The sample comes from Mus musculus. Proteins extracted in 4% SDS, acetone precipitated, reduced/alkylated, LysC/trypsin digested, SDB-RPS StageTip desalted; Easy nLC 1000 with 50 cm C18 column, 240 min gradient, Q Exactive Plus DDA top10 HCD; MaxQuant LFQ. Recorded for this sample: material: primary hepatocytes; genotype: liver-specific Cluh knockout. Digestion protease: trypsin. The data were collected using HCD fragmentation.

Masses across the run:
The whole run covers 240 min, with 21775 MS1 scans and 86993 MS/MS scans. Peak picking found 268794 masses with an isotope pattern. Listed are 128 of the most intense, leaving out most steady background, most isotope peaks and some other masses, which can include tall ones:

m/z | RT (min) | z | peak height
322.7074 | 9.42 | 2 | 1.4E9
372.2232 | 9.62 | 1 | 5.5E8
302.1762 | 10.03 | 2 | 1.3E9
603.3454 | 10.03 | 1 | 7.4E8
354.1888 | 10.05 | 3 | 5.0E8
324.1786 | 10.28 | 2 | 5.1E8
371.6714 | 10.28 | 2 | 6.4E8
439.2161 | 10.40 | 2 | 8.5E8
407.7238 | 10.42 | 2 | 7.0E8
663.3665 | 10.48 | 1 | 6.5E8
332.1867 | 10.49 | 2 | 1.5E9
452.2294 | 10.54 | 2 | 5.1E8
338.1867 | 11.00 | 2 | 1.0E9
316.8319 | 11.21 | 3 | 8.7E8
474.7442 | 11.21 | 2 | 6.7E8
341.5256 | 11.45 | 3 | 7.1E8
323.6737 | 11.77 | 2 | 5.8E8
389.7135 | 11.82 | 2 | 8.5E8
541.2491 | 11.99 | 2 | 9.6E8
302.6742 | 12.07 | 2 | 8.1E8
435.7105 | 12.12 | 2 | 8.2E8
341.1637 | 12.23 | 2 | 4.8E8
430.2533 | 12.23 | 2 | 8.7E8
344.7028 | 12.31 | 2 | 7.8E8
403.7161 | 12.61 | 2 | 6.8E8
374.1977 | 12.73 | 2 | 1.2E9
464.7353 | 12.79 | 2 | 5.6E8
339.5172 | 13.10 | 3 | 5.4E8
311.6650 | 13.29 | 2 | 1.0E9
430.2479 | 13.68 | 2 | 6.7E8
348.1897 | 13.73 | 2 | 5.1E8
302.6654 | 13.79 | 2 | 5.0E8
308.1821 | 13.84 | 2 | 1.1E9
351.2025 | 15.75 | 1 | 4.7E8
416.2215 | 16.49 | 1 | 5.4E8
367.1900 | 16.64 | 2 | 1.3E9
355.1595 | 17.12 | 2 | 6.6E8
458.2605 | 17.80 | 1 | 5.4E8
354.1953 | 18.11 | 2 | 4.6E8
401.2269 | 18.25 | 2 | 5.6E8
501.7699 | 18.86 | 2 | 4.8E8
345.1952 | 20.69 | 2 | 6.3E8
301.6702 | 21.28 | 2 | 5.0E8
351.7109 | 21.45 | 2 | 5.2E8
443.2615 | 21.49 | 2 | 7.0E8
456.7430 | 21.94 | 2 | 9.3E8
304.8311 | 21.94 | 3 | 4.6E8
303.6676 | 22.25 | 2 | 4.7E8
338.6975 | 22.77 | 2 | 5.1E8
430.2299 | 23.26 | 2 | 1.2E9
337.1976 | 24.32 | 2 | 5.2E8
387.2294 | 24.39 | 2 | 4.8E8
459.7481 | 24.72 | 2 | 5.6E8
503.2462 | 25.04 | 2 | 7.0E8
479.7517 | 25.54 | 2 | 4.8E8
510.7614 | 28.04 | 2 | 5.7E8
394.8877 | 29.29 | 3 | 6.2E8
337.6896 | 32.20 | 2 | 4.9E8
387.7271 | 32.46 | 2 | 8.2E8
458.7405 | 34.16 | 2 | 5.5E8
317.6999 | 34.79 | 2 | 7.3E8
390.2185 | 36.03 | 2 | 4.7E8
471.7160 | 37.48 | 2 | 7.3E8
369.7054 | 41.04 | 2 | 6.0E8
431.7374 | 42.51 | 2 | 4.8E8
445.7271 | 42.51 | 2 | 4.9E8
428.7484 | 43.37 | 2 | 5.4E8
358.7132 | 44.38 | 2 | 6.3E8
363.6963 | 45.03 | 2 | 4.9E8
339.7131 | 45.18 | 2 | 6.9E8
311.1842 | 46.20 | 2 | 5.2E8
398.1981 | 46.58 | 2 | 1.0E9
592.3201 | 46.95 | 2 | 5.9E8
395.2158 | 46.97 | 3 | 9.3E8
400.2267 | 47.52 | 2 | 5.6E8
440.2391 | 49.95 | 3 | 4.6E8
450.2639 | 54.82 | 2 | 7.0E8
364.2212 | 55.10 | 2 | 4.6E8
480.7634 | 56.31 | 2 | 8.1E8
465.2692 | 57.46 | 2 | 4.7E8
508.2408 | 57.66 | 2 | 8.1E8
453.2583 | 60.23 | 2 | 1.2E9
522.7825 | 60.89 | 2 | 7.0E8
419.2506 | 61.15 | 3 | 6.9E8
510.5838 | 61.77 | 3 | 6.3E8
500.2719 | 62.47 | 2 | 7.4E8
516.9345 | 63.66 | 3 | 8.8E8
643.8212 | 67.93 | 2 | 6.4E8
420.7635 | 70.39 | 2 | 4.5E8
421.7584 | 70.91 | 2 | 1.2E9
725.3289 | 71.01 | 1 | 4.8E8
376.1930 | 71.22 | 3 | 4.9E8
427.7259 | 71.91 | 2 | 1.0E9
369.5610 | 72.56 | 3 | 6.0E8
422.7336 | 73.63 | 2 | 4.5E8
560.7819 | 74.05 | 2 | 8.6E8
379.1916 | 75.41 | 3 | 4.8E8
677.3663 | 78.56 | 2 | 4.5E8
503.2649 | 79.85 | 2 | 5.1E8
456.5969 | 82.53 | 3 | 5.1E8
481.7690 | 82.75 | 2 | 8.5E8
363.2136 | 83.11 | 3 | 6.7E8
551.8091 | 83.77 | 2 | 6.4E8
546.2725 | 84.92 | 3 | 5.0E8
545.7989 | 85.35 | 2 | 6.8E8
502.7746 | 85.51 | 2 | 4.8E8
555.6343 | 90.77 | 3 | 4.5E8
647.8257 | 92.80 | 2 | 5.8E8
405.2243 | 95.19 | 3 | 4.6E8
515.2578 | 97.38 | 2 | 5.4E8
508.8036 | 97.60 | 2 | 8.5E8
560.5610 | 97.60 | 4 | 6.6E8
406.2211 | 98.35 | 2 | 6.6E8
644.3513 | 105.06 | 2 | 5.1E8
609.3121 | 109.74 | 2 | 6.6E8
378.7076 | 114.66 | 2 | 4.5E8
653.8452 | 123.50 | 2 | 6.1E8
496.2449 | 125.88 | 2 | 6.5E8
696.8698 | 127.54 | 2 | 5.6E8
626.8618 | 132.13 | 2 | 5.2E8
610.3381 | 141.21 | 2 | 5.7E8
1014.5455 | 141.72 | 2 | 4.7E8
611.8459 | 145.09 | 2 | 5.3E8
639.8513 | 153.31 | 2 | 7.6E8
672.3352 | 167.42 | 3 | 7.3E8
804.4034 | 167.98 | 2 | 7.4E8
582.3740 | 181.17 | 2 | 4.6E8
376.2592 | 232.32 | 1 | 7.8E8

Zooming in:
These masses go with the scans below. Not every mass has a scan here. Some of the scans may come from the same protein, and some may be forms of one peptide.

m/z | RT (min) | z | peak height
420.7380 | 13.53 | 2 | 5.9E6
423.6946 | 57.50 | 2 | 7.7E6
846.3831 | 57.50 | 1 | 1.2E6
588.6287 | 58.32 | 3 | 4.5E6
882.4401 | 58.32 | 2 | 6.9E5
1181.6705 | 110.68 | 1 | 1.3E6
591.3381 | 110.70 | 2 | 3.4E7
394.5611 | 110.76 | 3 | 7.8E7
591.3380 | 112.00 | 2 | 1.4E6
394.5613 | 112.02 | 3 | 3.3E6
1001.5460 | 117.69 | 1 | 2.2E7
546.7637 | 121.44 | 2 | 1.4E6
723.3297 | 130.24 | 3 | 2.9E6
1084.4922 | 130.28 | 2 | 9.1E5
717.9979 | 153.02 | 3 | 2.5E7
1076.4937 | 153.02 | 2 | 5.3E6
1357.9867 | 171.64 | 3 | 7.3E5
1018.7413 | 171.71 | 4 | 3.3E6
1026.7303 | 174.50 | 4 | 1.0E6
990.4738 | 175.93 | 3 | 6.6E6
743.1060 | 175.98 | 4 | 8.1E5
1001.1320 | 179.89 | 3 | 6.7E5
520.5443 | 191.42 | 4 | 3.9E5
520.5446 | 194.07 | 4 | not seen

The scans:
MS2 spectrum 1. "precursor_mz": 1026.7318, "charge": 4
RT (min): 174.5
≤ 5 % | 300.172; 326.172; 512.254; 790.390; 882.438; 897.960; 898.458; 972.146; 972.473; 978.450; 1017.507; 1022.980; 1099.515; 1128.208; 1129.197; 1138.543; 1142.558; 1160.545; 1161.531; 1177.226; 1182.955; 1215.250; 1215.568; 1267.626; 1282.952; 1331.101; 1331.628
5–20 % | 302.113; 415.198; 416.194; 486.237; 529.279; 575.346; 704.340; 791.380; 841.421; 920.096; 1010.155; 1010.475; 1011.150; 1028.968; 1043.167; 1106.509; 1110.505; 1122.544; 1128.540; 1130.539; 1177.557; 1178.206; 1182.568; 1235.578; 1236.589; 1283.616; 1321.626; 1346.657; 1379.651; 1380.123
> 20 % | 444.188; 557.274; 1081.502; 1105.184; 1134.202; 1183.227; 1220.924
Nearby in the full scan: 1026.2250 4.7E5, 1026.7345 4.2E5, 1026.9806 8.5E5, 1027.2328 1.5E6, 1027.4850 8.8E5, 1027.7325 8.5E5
Possible identities:
* AADWLFSADVNRPPGSTVYTC[Carbamidomethyl]M[Dioxidation]LNQRGGTESDLTVSR (prob. 35%)
Protein: Sarcosine dehydrogenase, mitochondrial (Sardh, Q99LB7), if the peptide is right
Peaks accounted for: [(575.346, "y5"), (978.450, "y17²⁺"), (1028.968, "y18²⁺"), (1110.505, "y19²⁺"), (1331.101, "y24²⁺"), (1379.651, "y25²⁺"), (920.096, "y25³⁺"), (972.146, "y26³⁺"), (1010.155, "y27³⁺"), (1043.167, "y28³⁺"), (1081.502, "y29³⁺"), (1105.184, "y30³⁺"), (1134.202, "y31³⁺"), (1183.227, "y32³⁺"), (1220.924, "y33³⁺"), (1282.952, "y34³⁺"), (444.188, "b4"), (557.274, "b5"), (704.340, "b6"), (791.380, "b7"), (1346.657, "b12"), (790.390, "b15-H2O²⁺"), (416.194, "a4"), (529.279, "a5"), (300.172, "internal WL"), (302.113, "internal DW"), (415.198, "internal DWL"), (486.237, "internal ADWL"), (972.473, "y26³⁺+i")]

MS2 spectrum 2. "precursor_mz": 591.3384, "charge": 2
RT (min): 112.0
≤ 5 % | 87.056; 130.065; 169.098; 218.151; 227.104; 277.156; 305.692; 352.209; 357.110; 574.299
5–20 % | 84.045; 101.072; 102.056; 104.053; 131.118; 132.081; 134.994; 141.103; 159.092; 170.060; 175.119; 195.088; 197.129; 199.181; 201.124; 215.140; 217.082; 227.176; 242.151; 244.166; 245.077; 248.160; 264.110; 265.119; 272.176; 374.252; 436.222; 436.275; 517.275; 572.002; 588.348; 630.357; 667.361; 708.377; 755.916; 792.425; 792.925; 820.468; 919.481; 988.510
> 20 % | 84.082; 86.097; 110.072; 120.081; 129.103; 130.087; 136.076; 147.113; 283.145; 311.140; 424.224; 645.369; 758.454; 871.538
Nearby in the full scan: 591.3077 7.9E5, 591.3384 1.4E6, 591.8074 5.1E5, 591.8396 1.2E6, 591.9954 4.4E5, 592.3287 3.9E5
Possible identities:
* FYLLGVDARK (prob. 98%)
Protein: Sarcosine dehydrogenase, mitochondrial (Sardh, Q99LB7)
Peaks accounted for: [(147.113, "y1"), (374.252, "y3"), (588.348, "y5"), (645.369, "y6"), (758.454, "y7"), (871.538, "y8"), (436.275, "y8²⁺"), (311.140, "b2"), (424.224, "b3"), (129.103, "y1-H2O"), (130.087, "y1-NH3"), (283.145, "a2"), (199.181, "internal LL-CO"), (227.176, "internal LL"), (277.156, "internal YL"), (84.082, "immonium K-NH3"), (86.097, "immonium L/I"), (120.081, "immonium F"), (136.076, "immonium Y")]

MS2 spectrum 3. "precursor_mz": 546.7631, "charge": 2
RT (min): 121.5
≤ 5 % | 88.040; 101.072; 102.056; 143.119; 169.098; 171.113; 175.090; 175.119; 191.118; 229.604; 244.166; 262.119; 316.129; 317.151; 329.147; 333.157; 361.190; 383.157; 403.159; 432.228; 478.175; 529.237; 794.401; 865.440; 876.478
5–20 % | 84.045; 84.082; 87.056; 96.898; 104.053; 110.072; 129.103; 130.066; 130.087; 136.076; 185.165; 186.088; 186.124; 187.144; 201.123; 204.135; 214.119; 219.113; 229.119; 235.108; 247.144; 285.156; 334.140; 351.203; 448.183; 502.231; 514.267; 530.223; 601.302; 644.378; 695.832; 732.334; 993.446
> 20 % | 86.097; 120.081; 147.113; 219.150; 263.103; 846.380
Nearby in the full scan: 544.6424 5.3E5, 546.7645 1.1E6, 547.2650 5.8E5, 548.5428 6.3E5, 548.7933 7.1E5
Possible identities:
* VFNMSYFGK (prob. 99%)
Protein: Sarcosine dehydrogenase, mitochondrial (Sardh, Q99LB7)
Peaks accounted for: [(147.113, "y1"), (204.135, "y2"), (351.203, "y3"), (514.267, "y4"), (601.302, "y5"), (732.334, "y6"), (846.380, "y7"), (993.446, "y8"), (247.144, "b2"), (361.190, "b3"), (129.103, "y1-H2O"), (130.087, "y1-NH3"), (186.124, "y2-H2O"), (219.150, "a2"), (262.119, "internal FN"), (84.082, "immonium K-NH3"), (87.056, "immonium N"), (104.053, "immonium M"), (120.081, "immonium F"), (136.076, "immonium Y")]

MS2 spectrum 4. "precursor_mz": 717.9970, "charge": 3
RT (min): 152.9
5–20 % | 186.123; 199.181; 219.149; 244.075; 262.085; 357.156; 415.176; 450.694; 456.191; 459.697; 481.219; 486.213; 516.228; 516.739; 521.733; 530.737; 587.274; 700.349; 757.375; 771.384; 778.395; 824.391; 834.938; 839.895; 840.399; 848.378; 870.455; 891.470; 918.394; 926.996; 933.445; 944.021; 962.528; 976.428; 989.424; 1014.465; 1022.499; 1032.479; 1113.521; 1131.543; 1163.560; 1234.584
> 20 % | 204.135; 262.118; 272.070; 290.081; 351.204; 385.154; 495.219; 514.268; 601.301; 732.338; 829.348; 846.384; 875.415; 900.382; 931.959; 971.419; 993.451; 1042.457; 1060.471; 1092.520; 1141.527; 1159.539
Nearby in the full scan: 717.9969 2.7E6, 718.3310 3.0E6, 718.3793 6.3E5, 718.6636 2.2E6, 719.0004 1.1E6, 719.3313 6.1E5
Compared with scan 3, the neutral mass is about 1059.46 Da heavier. Recurring here: that scan's y2, y3, y4, y5, y6, y7 and y8.
Possible identities:
* EC[Carbamidomethyl]LAC[Carbamidomethyl]RGAAAVFNMSYFGK (prob. 99%)
Protein: Sarcosine dehydrogenase, mitochondrial (Sardh, Q99LB7)
Peaks accounted for: [(204.135, "y2"), (351.204, "y3"), (514.268, "y4"), (601.301, "y5"), (732.338, "y6"), (846.384, "y7"), (993.451, "y8"), (1092.520, "y9"), (1163.560, "y10"), (1234.584, "y11"), (839.895, "y15²⁺"), (875.415, "y16²⁺"), (931.959, "y17²⁺"), (290.081, "b2"), (918.394, "b8"), (459.697, "b8²⁺"), (989.424, "b9"), (495.219, "b9²⁺"), (1060.471, "b10"), (530.737, "b10²⁺"), (1159.539, "b11"), (186.123, "y2-H2O"), (976.428, "y8-NH3"), (272.070, "b2-H2O"), (385.154, "b3-H2O"), (456.191, "b4-H2O"), (829.348, "b7-H2O"), (415.176, "b7-H2O²⁺"), (900.382, "b8-H2O"), (450.694, "b8-H2O²⁺"), (971.419, "b9-H2O"), (486.213, "b9-H2O²⁺"), (1042.457, "b10-H2O"), (521.733, "b10-H2O²⁺"), (1141.527, "b11-H2O"), (262.085, "a2"), (1032.479, "a10"), (1131.543, "a11"), (262.118, "internal FN"), (840.399, "y15²⁺+i")]

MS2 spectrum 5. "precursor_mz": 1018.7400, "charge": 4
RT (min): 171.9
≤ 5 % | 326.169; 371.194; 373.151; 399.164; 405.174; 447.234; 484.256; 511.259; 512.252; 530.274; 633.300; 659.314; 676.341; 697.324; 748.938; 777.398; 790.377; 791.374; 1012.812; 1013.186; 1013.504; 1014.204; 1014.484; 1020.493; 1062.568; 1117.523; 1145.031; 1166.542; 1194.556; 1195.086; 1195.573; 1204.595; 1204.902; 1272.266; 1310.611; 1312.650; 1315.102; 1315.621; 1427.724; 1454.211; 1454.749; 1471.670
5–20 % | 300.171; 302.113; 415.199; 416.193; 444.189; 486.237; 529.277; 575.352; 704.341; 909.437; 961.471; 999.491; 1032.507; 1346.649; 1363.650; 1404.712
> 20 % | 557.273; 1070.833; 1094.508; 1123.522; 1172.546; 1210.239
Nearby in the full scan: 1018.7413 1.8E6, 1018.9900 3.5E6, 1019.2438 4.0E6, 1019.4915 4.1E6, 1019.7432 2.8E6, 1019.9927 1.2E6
Possible identities:
* AADWLFSADVNRPPGSTVYTC[Carbamidomethyl]MLNQRGGTESDLTVSR (prob. 90%)
Protein: Sarcosine dehydrogenase, mitochondrial (Sardh, Q99LB7)
Peaks accounted for: [(575.352, "y5"), (777.398, "y7"), (1094.508, "y19²⁺"), (1194.556, "y21²⁺"), (1315.102, "y24²⁺"), (1363.650, "y25²⁺"), (909.437, "y25³⁺"), (961.471, "y26³⁺"), (999.491, "y27³⁺"), (1032.507, "y28³⁺"), (1070.833, "y29³⁺"), (1123.522, "y31³⁺"), (1172.546, "y32³⁺"), (1210.239, "y33³⁺"), (1272.266, "y34³⁺"), (1310.611, "y35³⁺"), (444.189, "b4"), (557.273, "b5"), (704.341, "b6"), (791.374, "b7"), (1346.649, "b12"), (1166.542, "b32³⁺"), (790.377, "b15-H2O²⁺"), (416.193, "a4"), (529.277, "a5"), (676.341, "a6"), (1014.484, "precursor-NH3⁴⁺"), (300.171, "internal WL"), (302.113, "internal DW"), (373.151, "internal ADW"), (415.199, "internal DWL"), (486.237, "internal ADWL")]

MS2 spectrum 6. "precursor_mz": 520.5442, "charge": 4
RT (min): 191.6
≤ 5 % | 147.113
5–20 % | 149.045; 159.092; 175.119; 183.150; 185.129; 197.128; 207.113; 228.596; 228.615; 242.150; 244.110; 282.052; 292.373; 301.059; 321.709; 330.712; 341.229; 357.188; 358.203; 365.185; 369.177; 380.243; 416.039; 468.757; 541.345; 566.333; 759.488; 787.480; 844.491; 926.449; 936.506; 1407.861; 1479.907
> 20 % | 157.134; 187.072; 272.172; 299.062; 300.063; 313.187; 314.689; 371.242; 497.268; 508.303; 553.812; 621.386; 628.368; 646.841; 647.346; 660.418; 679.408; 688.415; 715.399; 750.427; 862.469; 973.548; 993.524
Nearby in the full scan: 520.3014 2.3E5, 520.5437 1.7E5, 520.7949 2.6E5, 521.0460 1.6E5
Possible identities:
* AIRLSFVGELGWELHVPR (prob. 99%)
Protein: Sarcosine dehydrogenase, mitochondrial (Sardh, Q99LB7)
Peaks accounted for: [(175.119, "y1"), (272.172, "y2"), (371.242, "y3"), (508.303, "y4"), (621.386, "y5"), (750.427, "y6"), (936.506, "y7"), (468.757, "y7²⁺"), (993.524, "y8"), (497.268, "y8²⁺"), (553.812, "y9²⁺"), (646.841, "y11²⁺"), (185.129, "b2"), (341.229, "b3"), (541.345, "b5"), (688.415, "b6"), (787.480, "b7"), (973.548, "b9"), (157.134, "a2"), (660.418, "a6"), (759.488, "a7"), (187.072, "internal GE"), (197.128, "internal VP"), (244.110, "internal GW"), (159.092, "immonium W"), (647.346, "y11²⁺+i")]
Looks chimeric with: ALQLGTLFSPAEALK, 3+, precursor 520.30. Ions: y1 147.113, b3 313.187, y6 628.368, y7 715.399, b8 844.491, y8 862.469

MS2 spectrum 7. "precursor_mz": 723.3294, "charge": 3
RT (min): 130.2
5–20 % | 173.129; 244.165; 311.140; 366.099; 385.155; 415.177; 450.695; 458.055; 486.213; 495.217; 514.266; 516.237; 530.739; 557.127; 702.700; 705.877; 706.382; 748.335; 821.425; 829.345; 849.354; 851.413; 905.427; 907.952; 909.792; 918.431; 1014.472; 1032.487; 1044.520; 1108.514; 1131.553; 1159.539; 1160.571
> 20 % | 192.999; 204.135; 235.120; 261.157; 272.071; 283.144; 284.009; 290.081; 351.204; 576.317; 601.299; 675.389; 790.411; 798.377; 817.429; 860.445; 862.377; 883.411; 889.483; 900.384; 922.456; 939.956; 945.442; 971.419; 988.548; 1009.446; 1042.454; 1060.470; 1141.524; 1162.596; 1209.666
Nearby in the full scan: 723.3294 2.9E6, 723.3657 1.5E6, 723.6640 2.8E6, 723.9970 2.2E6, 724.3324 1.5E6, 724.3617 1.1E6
Against scan 4, the neutral mass is about 16.00 Da heavier. Recurring here: that scan's b9²⁺, b10, b10²⁺, b11, y2, y3, y4 and y5. Shifted by that mass, divided by the ion's charge: that scan's y6 to 748.335, y7 to 862.377, y8 to 1009.446, y9 to 1108.514, y16²⁺ to 883.411.
Possible identities:
* EC[Carbamidomethyl]LAC[Carbamidomethyl]RGAAAVFNM[Oxidation]SYFGK (prob. 99%)
Protein: Sarcosine dehydrogenase, mitochondrial (Sardh, Q99LB7)
Peaks accounted for: [(204.135, "y2"), (351.204, "y3"), (514.266, "y4"), (601.299, "y5"), (748.335, "y6"), (862.377, "y7"), (1009.446, "y8"), (1108.514, "y9"), (883.411, "y16²⁺"), (939.956, "y17²⁺"), (290.081, "b2"), (495.217, "b9²⁺"), (1060.470, "b10"), (530.739, "b10²⁺"), (1159.539, "b11"), (798.377, "y7-CH4SO"), (945.442, "y8-CH4SO"), (1044.520, "y9-CH4SO"), (851.413, "y16-CH4SO²⁺"), (907.952, "y17-CH4SO²⁺"), (272.071, "b2-H2O"), (385.155, "b3-H2O"), (829.345, "b7-H2O"), (415.177, "b7-H2O²⁺"), (900.384, "b8-H2O"), (450.695, "b8-H2O²⁺"), (971.419, "b9-H2O"), (486.213, "b9-H2O²⁺"), (1042.454, "b10-H2O"), (1141.524, "b11-H2O")]

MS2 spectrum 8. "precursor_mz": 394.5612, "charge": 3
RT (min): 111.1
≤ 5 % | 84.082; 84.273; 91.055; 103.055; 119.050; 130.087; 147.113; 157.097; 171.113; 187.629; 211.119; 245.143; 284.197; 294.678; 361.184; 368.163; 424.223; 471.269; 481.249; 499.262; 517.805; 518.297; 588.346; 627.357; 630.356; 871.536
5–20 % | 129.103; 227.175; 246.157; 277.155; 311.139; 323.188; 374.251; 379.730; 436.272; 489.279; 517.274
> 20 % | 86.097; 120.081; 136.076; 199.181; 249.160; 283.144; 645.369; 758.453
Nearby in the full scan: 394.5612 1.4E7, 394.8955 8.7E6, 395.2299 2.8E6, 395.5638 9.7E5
Same neutral mass as scan 2, at another charge. Shared peaks include scan 2's b3, y1, y3, y5, y6, y7, y8 and y8²⁺.
Possible identities:
* FYLLGVDARK (prob. 99%)
Protein: Sarcosine dehydrogenase, mitochondrial (Sardh, Q99LB7)
Peaks accounted for: [(147.113, "y1"), (374.251, "y3"), (187.629, "y3²⁺"), (489.279, "y4"), (245.143, "y4²⁺"), (588.346, "y5"), (294.678, "y5²⁺"), (645.369, "y6"), (323.188, "y6²⁺"), (758.453, "y7"), (379.730, "y7²⁺"), (871.536, "y8"), (436.272, "y8²⁺"), (517.805, "y9²⁺"), (311.139, "b2"), (424.223, "b3"), (129.103, "y1-H2O"), (130.087, "y1-NH3"), (471.269, "y4-H2O"), (627.357, "y6-H2O"), (283.144, "a2"), (157.097, "internal GV"), (171.113, "internal LG"), (199.181, "internal LL-CO"), (227.175, "internal LL"), (249.160, "internal YL-CO"), (277.155, "internal YL"), (284.197, "internal LLG"), (84.082, "immonium K-NH3"), (86.097, "immonium L/I"), (120.081, "immonium F"), (136.076, "immonium Y")]

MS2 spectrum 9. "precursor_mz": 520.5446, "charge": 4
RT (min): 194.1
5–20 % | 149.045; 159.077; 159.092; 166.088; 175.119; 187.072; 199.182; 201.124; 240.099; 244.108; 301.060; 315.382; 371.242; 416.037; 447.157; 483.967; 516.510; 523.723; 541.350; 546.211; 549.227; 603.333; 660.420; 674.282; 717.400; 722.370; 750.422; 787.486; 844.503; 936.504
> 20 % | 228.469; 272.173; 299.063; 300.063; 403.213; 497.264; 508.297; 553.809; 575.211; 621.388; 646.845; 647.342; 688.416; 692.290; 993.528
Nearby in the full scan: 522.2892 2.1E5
The same precursor as scan 6, but 2 min later. The peaks in common include scan 6's y4, y5, y6, y7, y8, y8²⁺, y9²⁺ and y11²⁺.
Possible identities:
* AIRLSFVGELGWELHVPR (prob. 99%)
Protein: Sarcosine dehydrogenase, mitochondrial (Sardh, Q99LB7)
Peaks accounted for: [(175.119, "y1"), (272.173, "y2"), (371.242, "y3"), (508.297, "y4"), (621.388, "y5"), (750.422, "y6"), (936.504, "y7"), (993.528, "y8"), (497.264, "y8²⁺"), (553.809, "y9²⁺"), (646.845, "y11²⁺"), (541.350, "b5"), (688.416, "b6"), (787.486, "b7"), (844.503, "b8"), (603.333, "b16³⁺"), (660.420, "a6"), (159.077, "internal GE-CO"), (187.072, "internal GE"), (201.124, "internal LS"), (244.108, "internal GW"), (159.092, "immonium W"), (647.342, "y11²⁺+i")]

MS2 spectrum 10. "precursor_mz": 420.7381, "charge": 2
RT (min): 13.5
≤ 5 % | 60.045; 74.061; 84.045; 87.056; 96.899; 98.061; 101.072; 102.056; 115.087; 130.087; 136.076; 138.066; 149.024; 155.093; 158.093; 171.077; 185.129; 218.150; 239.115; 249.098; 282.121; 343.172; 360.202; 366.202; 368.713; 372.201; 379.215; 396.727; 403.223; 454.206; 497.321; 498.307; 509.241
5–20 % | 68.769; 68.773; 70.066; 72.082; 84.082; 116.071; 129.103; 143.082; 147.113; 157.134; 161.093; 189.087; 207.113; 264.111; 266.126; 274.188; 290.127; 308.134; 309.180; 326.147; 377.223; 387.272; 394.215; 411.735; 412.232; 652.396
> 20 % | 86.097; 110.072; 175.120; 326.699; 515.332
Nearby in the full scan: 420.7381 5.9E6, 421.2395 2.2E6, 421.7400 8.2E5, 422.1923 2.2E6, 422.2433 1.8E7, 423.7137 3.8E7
Possible identities:
* STHQLVR (prob. 99%)
Protein: Sarcosine dehydrogenase, mitochondrial (Sardh, Q99LB7)
Peaks accounted for: [(175.120, "y1"), (274.188, "y2"), (387.272, "y3"), (515.332, "y4"), (652.396, "y5"), (326.699, "y5²⁺"), (377.223, "y6²⁺"), (189.087, "b2"), (326.147, "b3"), (454.206, "b4"), (158.093, "y1-NH3"), (497.321, "y4-H2O"), (498.307, "y4-NH3"), (368.713, "y6-NH3²⁺"), (171.077, "b2-H2O"), (308.134, "b3-H2O"), (60.045, "a1"), (161.093, "a2"), (411.735, "precursor-H2O²⁺"), (239.115, "internal TH"), (266.126, "internal HQ"), (72.082, "immonium V"), (74.061, "immonium T"), (84.045, "immonium Q-NH3"), (86.097, "immonium L/I"), (101.072, "immonium Q"), (110.072, "immonium H")]

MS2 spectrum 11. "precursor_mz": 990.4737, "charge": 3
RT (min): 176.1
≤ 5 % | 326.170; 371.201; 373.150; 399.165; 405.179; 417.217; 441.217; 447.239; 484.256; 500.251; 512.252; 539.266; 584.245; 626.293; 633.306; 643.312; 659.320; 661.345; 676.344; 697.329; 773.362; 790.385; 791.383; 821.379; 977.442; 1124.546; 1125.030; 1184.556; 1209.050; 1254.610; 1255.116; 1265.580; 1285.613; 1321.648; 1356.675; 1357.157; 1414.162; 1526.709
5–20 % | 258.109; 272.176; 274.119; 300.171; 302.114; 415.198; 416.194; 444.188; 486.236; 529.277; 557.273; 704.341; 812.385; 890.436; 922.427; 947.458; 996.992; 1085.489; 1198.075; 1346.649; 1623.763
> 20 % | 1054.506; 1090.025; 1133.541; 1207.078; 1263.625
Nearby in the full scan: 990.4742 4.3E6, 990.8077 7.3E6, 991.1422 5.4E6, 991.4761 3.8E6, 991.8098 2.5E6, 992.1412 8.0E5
Against scan 5, this peptide measures about 1102.53 Da lighter. Recurring here: scan 5's b4, b5, b6 and b12. Shifted by that mass, divided by the ion's charge: that scan's y25²⁺ to 812.385 (y14²⁺ here).
Possible identities:
* AADWLFSADVNRPPGSTVYTC[Carbamidomethyl]MLNQR (prob. 99%)
Protein: Sarcosine dehydrogenase, mitochondrial (Sardh, Q99LB7)
Peaks accounted for: [(417.217, "y3"), (661.345, "y5"), (821.379, "y6"), (922.427, "y7"), (1085.489, "y8"), (1184.556, "y9"), (1285.613, "y10"), (643.312, "y10²⁺"), (1526.709, "y13"), (1623.763, "y14"), (812.385, "y14²⁺"), (890.436, "y15²⁺"), (947.458, "y16²⁺"), (996.992, "y17²⁺"), (1054.506, "y18²⁺"), (1090.025, "y19²⁺"), (1133.541, "y20²⁺"), (1207.078, "y21²⁺"), (1263.625, "y22²⁺"), (1414.162, "y24²⁺"), (258.109, "b3"), (444.188, "b4"), (557.273, "b5"), (704.341, "b6"), (977.442, "b9"), (1346.649, "b12"), (1125.030, "y20-NH3²⁺"), (1198.075, "y21-H2O²⁺"), (1254.610, "y22-H2O²⁺"), (539.266, "b5-H2O"), (773.362, "b7-H2O"), (790.385, "b15-H2O²⁺"), (416.194, "a4"), (529.277, "a5"), (676.344, "a6"), (272.176, "internal WL-CO"), (274.119, "internal DW-CO"), (300.171, "internal WL"), (302.114, "internal DW"), (373.150, "internal ADW"), (415.198, "internal DWL"), (447.239, "internal WLF"), (486.236, "internal ADWL"), (1255.116, "y22-H2O²⁺+i")]

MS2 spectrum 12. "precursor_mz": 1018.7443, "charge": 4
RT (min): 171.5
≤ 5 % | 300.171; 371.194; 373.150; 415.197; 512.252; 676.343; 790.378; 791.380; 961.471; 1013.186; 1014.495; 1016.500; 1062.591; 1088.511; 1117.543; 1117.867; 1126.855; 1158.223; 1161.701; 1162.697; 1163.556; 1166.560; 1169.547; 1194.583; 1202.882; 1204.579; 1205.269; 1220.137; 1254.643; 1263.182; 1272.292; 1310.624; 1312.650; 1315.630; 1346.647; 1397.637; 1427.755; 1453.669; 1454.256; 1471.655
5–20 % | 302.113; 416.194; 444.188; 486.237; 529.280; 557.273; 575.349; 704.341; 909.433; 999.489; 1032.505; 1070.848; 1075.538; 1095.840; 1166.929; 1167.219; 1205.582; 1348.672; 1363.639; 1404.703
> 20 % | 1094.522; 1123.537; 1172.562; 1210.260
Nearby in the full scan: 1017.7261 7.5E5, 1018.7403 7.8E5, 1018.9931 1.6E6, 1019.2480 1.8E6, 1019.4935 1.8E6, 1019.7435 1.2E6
Same precursor as scan 5 and at about the same time. Shared peaks include scan 5's y27³⁺, y28³⁺, y29³⁺, y31³⁺, y32³⁺, y33³⁺, y34³⁺ and y35³⁺.
Possible identities:
* AADWLFSADVNRPPGSTVYTC[Carbamidomethyl]MLNQRGGTESDLTVSR (prob. 90%)
Protein: Sarcosine dehydrogenase, mitochondrial (Sardh, Q99LB7)
Peaks accounted for: [(575.349, "y5"), (1094.522, "y19²⁺"), (1194.583, "y21²⁺"), (1363.639, "y25²⁺"), (909.433, "y25³⁺"), (961.471, "y26³⁺"), (999.489, "y27³⁺"), (1032.505, "y28³⁺"), (1070.848, "y29³⁺"), (1123.537, "y31³⁺"), (1172.562, "y32³⁺"), (1210.260, "y33³⁺"), (1272.292, "y34³⁺"), (1310.624, "y35³⁺"), (444.188, "b4"), (557.273, "b5"), (704.341, "b6"), (791.380, "b7"), (1346.647, "b12"), (790.378, "b15-H2O²⁺"), (416.194, "a4"), (529.280, "a5"), (676.343, "a6"), (1014.495, "precursor-NH3⁴⁺"), (300.171, "internal WL"), (302.113, "internal DW"), (373.150, "internal ADW"), (415.197, "internal DWL"), (486.237, "internal ADWL")]

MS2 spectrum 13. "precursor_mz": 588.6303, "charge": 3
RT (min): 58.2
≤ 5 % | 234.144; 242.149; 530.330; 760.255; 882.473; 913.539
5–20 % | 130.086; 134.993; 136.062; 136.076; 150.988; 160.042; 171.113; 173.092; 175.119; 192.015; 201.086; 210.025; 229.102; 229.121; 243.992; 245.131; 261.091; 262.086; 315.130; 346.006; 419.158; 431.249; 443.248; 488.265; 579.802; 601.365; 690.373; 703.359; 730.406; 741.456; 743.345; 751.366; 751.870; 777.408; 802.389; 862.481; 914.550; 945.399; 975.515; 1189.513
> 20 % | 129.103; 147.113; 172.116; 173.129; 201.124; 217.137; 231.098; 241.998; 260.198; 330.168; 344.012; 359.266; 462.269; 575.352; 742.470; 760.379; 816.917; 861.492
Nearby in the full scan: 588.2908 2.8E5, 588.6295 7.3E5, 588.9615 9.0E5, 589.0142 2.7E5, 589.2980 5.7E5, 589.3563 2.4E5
Possible identities:
* MLNQRGGTESDLTVSR (prob. 99%)
Protein: Sarcosine dehydrogenase, mitochondrial (Sardh, Q99LB7)
Peaks accounted for: [(175.119, "y1"), (462.269, "y4"), (575.352, "y5"), (690.373, "y6"), (777.408, "y7"), (703.359, "y13²⁺"), (760.379, "y14²⁺"), (816.917, "y15²⁺"), (245.131, "b2"), (1189.513, "b11"), (751.870, "b14²⁺"), (751.366, "y14-H2O²⁺"), (743.345, "b14-NH3²⁺"), (217.137, "a2"), (330.168, "internal DLT")]

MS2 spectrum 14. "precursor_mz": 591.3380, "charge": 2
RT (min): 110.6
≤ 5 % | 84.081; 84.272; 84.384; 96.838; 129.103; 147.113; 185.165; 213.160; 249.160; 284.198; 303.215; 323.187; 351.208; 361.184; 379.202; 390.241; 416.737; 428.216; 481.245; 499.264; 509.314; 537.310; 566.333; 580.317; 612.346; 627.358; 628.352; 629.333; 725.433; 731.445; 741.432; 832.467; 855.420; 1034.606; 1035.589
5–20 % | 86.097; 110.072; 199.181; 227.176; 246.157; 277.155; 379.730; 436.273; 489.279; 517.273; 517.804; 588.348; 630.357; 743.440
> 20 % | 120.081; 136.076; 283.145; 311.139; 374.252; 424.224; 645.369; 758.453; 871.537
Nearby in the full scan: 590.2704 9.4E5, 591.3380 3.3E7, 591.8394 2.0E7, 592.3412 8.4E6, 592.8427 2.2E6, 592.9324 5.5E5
The same neutral mass as scan 8, at another charge. Shared peaks include scan 8's y5, y6, y6²⁺, y7, y7²⁺, y8, y8²⁺ and y9²⁺.
Possible identities:
* FYLLGVDARK (prob. 99%)
Protein: Sarcosine dehydrogenase, mitochondrial (Sardh, Q99LB7)
Peaks accounted for: [(147.113, "y1"), (303.215, "y2"), (374.252, "y3"), (489.279, "y4"), (588.348, "y5"), (645.369, "y6"), (323.187, "y6²⁺"), (758.453, "y7"), (379.730, "y7²⁺"), (871.537, "y8"), (436.273, "y8²⁺"), (1034.606, "y9"), (517.804, "y9²⁺"), (311.139, "b2"), (424.224, "b3"), (537.310, "b4"), (129.103, "y1-H2O"), (627.358, "y6-H2O"), (741.432, "y7-NH3"), (283.145, "a2"), (509.314, "a4"), (199.181, "internal LL-CO"), (227.176, "internal LL"), (249.160, "internal YL-CO"), (277.155, "internal YL"), (284.198, "internal LLG"), (390.241, "internal YLL"), (84.081, "immonium K-NH3"), (86.097, "immonium L/I"), (120.081, "immonium F"), (136.076, "immonium Y")]

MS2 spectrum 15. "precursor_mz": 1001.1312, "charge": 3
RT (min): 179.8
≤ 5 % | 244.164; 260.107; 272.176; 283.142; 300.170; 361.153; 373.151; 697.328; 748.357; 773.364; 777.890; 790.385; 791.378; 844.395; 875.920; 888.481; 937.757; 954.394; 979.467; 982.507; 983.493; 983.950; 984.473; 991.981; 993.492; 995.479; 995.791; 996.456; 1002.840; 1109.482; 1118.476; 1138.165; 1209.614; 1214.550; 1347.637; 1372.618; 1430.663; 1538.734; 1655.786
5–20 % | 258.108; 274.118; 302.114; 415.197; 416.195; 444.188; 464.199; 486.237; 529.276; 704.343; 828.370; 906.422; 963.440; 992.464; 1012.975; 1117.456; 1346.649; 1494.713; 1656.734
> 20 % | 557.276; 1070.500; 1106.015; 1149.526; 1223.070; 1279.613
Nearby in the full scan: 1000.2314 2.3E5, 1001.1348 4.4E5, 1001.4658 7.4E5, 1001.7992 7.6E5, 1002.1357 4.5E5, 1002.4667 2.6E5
Possible identities:
* AADWLFSADVNRPPGSTVYTC[Carbamidomethyl]M[Dioxidation]LNQR (prob. 35%)
Protein: Sarcosine dehydrogenase, mitochondrial (Sardh, Q99LB7), if the peptide is right
Peaks accounted for: [(1117.456, "y8"), (828.370, "y14²⁺"), (906.422, "y15²⁺"), (963.440, "y16²⁺"), (1012.975, "y17²⁺"), (1070.500, "y18²⁺"), (1106.015, "y19²⁺"), (1149.526, "y20²⁺"), (1223.070, "y21²⁺"), (1279.613, "y22²⁺"), (258.108, "b3"), (444.188, "b4"), (557.276, "b5"), (704.343, "b6"), (791.378, "b7"), (1346.649, "b12"), (1214.550, "y21-NH3²⁺"), (773.364, "b7-H2O"), (844.395, "b8-H2O"), (790.385, "b15-H2O²⁺"), (416.195, "a4"), (529.276, "a5"), (995.479, "precursor-NH3³⁺"), (272.176, "internal WL-CO"), (274.118, "internal DW-CO"), (300.170, "internal WL"), (302.114, "internal DW"), (373.151, "internal ADW"), (415.197, "internal DWL"), (486.237, "internal ADWL")]

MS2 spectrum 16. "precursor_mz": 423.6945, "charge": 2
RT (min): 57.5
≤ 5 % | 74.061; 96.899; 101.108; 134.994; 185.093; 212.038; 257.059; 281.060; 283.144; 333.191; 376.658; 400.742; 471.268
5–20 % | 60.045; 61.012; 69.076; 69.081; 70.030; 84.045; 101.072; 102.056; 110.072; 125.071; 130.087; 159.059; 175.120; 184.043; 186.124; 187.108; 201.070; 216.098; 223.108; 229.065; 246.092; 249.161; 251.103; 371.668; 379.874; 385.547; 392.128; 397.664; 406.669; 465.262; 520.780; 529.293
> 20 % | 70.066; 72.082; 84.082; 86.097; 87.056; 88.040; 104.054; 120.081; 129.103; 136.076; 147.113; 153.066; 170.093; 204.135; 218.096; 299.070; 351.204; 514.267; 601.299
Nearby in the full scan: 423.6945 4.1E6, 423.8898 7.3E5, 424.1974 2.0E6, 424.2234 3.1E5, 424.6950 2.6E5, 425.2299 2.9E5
Against scan 3, this peptide measures about 246.14 Da lighter. Shared peaks include that scan's y1, y2, y3, y4 and y5.
Possible identities:
* NMSYFGK (prob. 99%)
Protein: Sarcosine dehydrogenase, mitochondrial (Sardh, Q99LB7)
Peaks accounted for: [(147.113, "y1"), (204.135, "y2"), (351.204, "y3"), (514.267, "y4"), (601.299, "y5"), (246.092, "b2"), (129.103, "y1-H2O"), (130.087, "y1-NH3"), (186.124, "y2-H2O"), (187.108, "y2-NH3"), (333.191, "y3-H2O"), (229.065, "b2-NH3"), (87.056, "a1"), (218.096, "a2"), (223.108, "internal SY-CO"), (251.103, "internal SY"), (60.045, "immonium S"), (84.082, "immonium K-NH3"), (101.108, "immonium K"), (104.054, "immonium M"), (120.081, "immonium F"), (136.076, "immonium Y")]

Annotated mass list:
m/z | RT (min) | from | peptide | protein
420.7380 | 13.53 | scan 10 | STHQLVR | Sardh
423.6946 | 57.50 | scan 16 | NMSYFGK | Sardh
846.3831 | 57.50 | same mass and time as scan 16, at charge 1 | NMSYFGK | Sardh
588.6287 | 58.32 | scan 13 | MLNQRGGTESDLTVSR | Sardh
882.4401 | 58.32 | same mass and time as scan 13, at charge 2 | MLNQRGGTESDLTVSR | Sardh
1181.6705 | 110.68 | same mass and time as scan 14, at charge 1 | FYLLGVDARK | Sardh
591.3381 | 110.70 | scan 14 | FYLLGVDARK | Sardh
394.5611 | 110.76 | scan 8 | FYLLGVDARK | Sardh
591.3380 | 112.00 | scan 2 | FYLLGVDARK | Sardh
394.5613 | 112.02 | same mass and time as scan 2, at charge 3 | FYLLGVDARK | Sardh
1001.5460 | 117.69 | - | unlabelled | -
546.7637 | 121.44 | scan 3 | VFNMSYFGK | Sardh
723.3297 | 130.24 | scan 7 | EC[Carbamidomethyl]LAC[Carbamidomethyl]RGAAAVFNM[Oxidation]SYFGK | Sardh
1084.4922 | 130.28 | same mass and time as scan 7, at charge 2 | EC[Carbamidomethyl]LAC[Carbamidomethyl]RGAAAVFNM[Oxidation]SYFGK | Sardh
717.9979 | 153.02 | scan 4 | EC[Carbamidomethyl]LAC[Carbamidomethyl]RGAAAVFNMSYFGK | Sardh
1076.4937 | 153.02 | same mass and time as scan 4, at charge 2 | EC[Carbamidomethyl]LAC[Carbamidomethyl]RGAAAVFNMSYFGK | Sardh
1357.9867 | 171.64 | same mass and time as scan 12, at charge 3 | AADWLFSADVNRPPGSTVYTC[Carbamidomethyl]MLNQRGGTESDLTVSR | Sardh
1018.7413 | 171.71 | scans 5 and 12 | AADWLFSADVNRPPGSTVYTC[Carbamidomethyl]MLNQRGGTESDLTVSR | Sardh
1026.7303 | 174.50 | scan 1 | AADWLFSADVNRPPGSTVYTC[Carbamidomethyl]M[Dioxidation]LNQRGGTESDLTVSR (only a guess) | Sardh, if the peptide is right
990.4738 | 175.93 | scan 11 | AADWLFSADVNRPPGSTVYTC[Carbamidomethyl]MLNQR | Sardh
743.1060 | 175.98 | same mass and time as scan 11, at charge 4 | AADWLFSADVNRPPGSTVYTC[Carbamidomethyl]MLNQR | Sardh
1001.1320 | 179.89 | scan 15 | AADWLFSADVNRPPGSTVYTC[Carbamidomethyl]M[Dioxidation]LNQR (only a guess) | Sardh, if the peptide is right
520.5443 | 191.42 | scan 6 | AIRLSFVGELGWELHVPR | Sardh
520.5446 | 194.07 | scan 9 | AIRLSFVGELGWELHVPR | Sardh

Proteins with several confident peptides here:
- Scans 2, 3, 4, 5, 6, 7, 8, 9, 10, 11, 12, 13, 14 and 16: 9 peptides of Sarcosine dehydrogenase, mitochondrial (Sardh, Q99LB7). These scans cover residues 561-626, 711-717 and 725-742 of its 919 residues. Scans 1 and 15 may belong here too.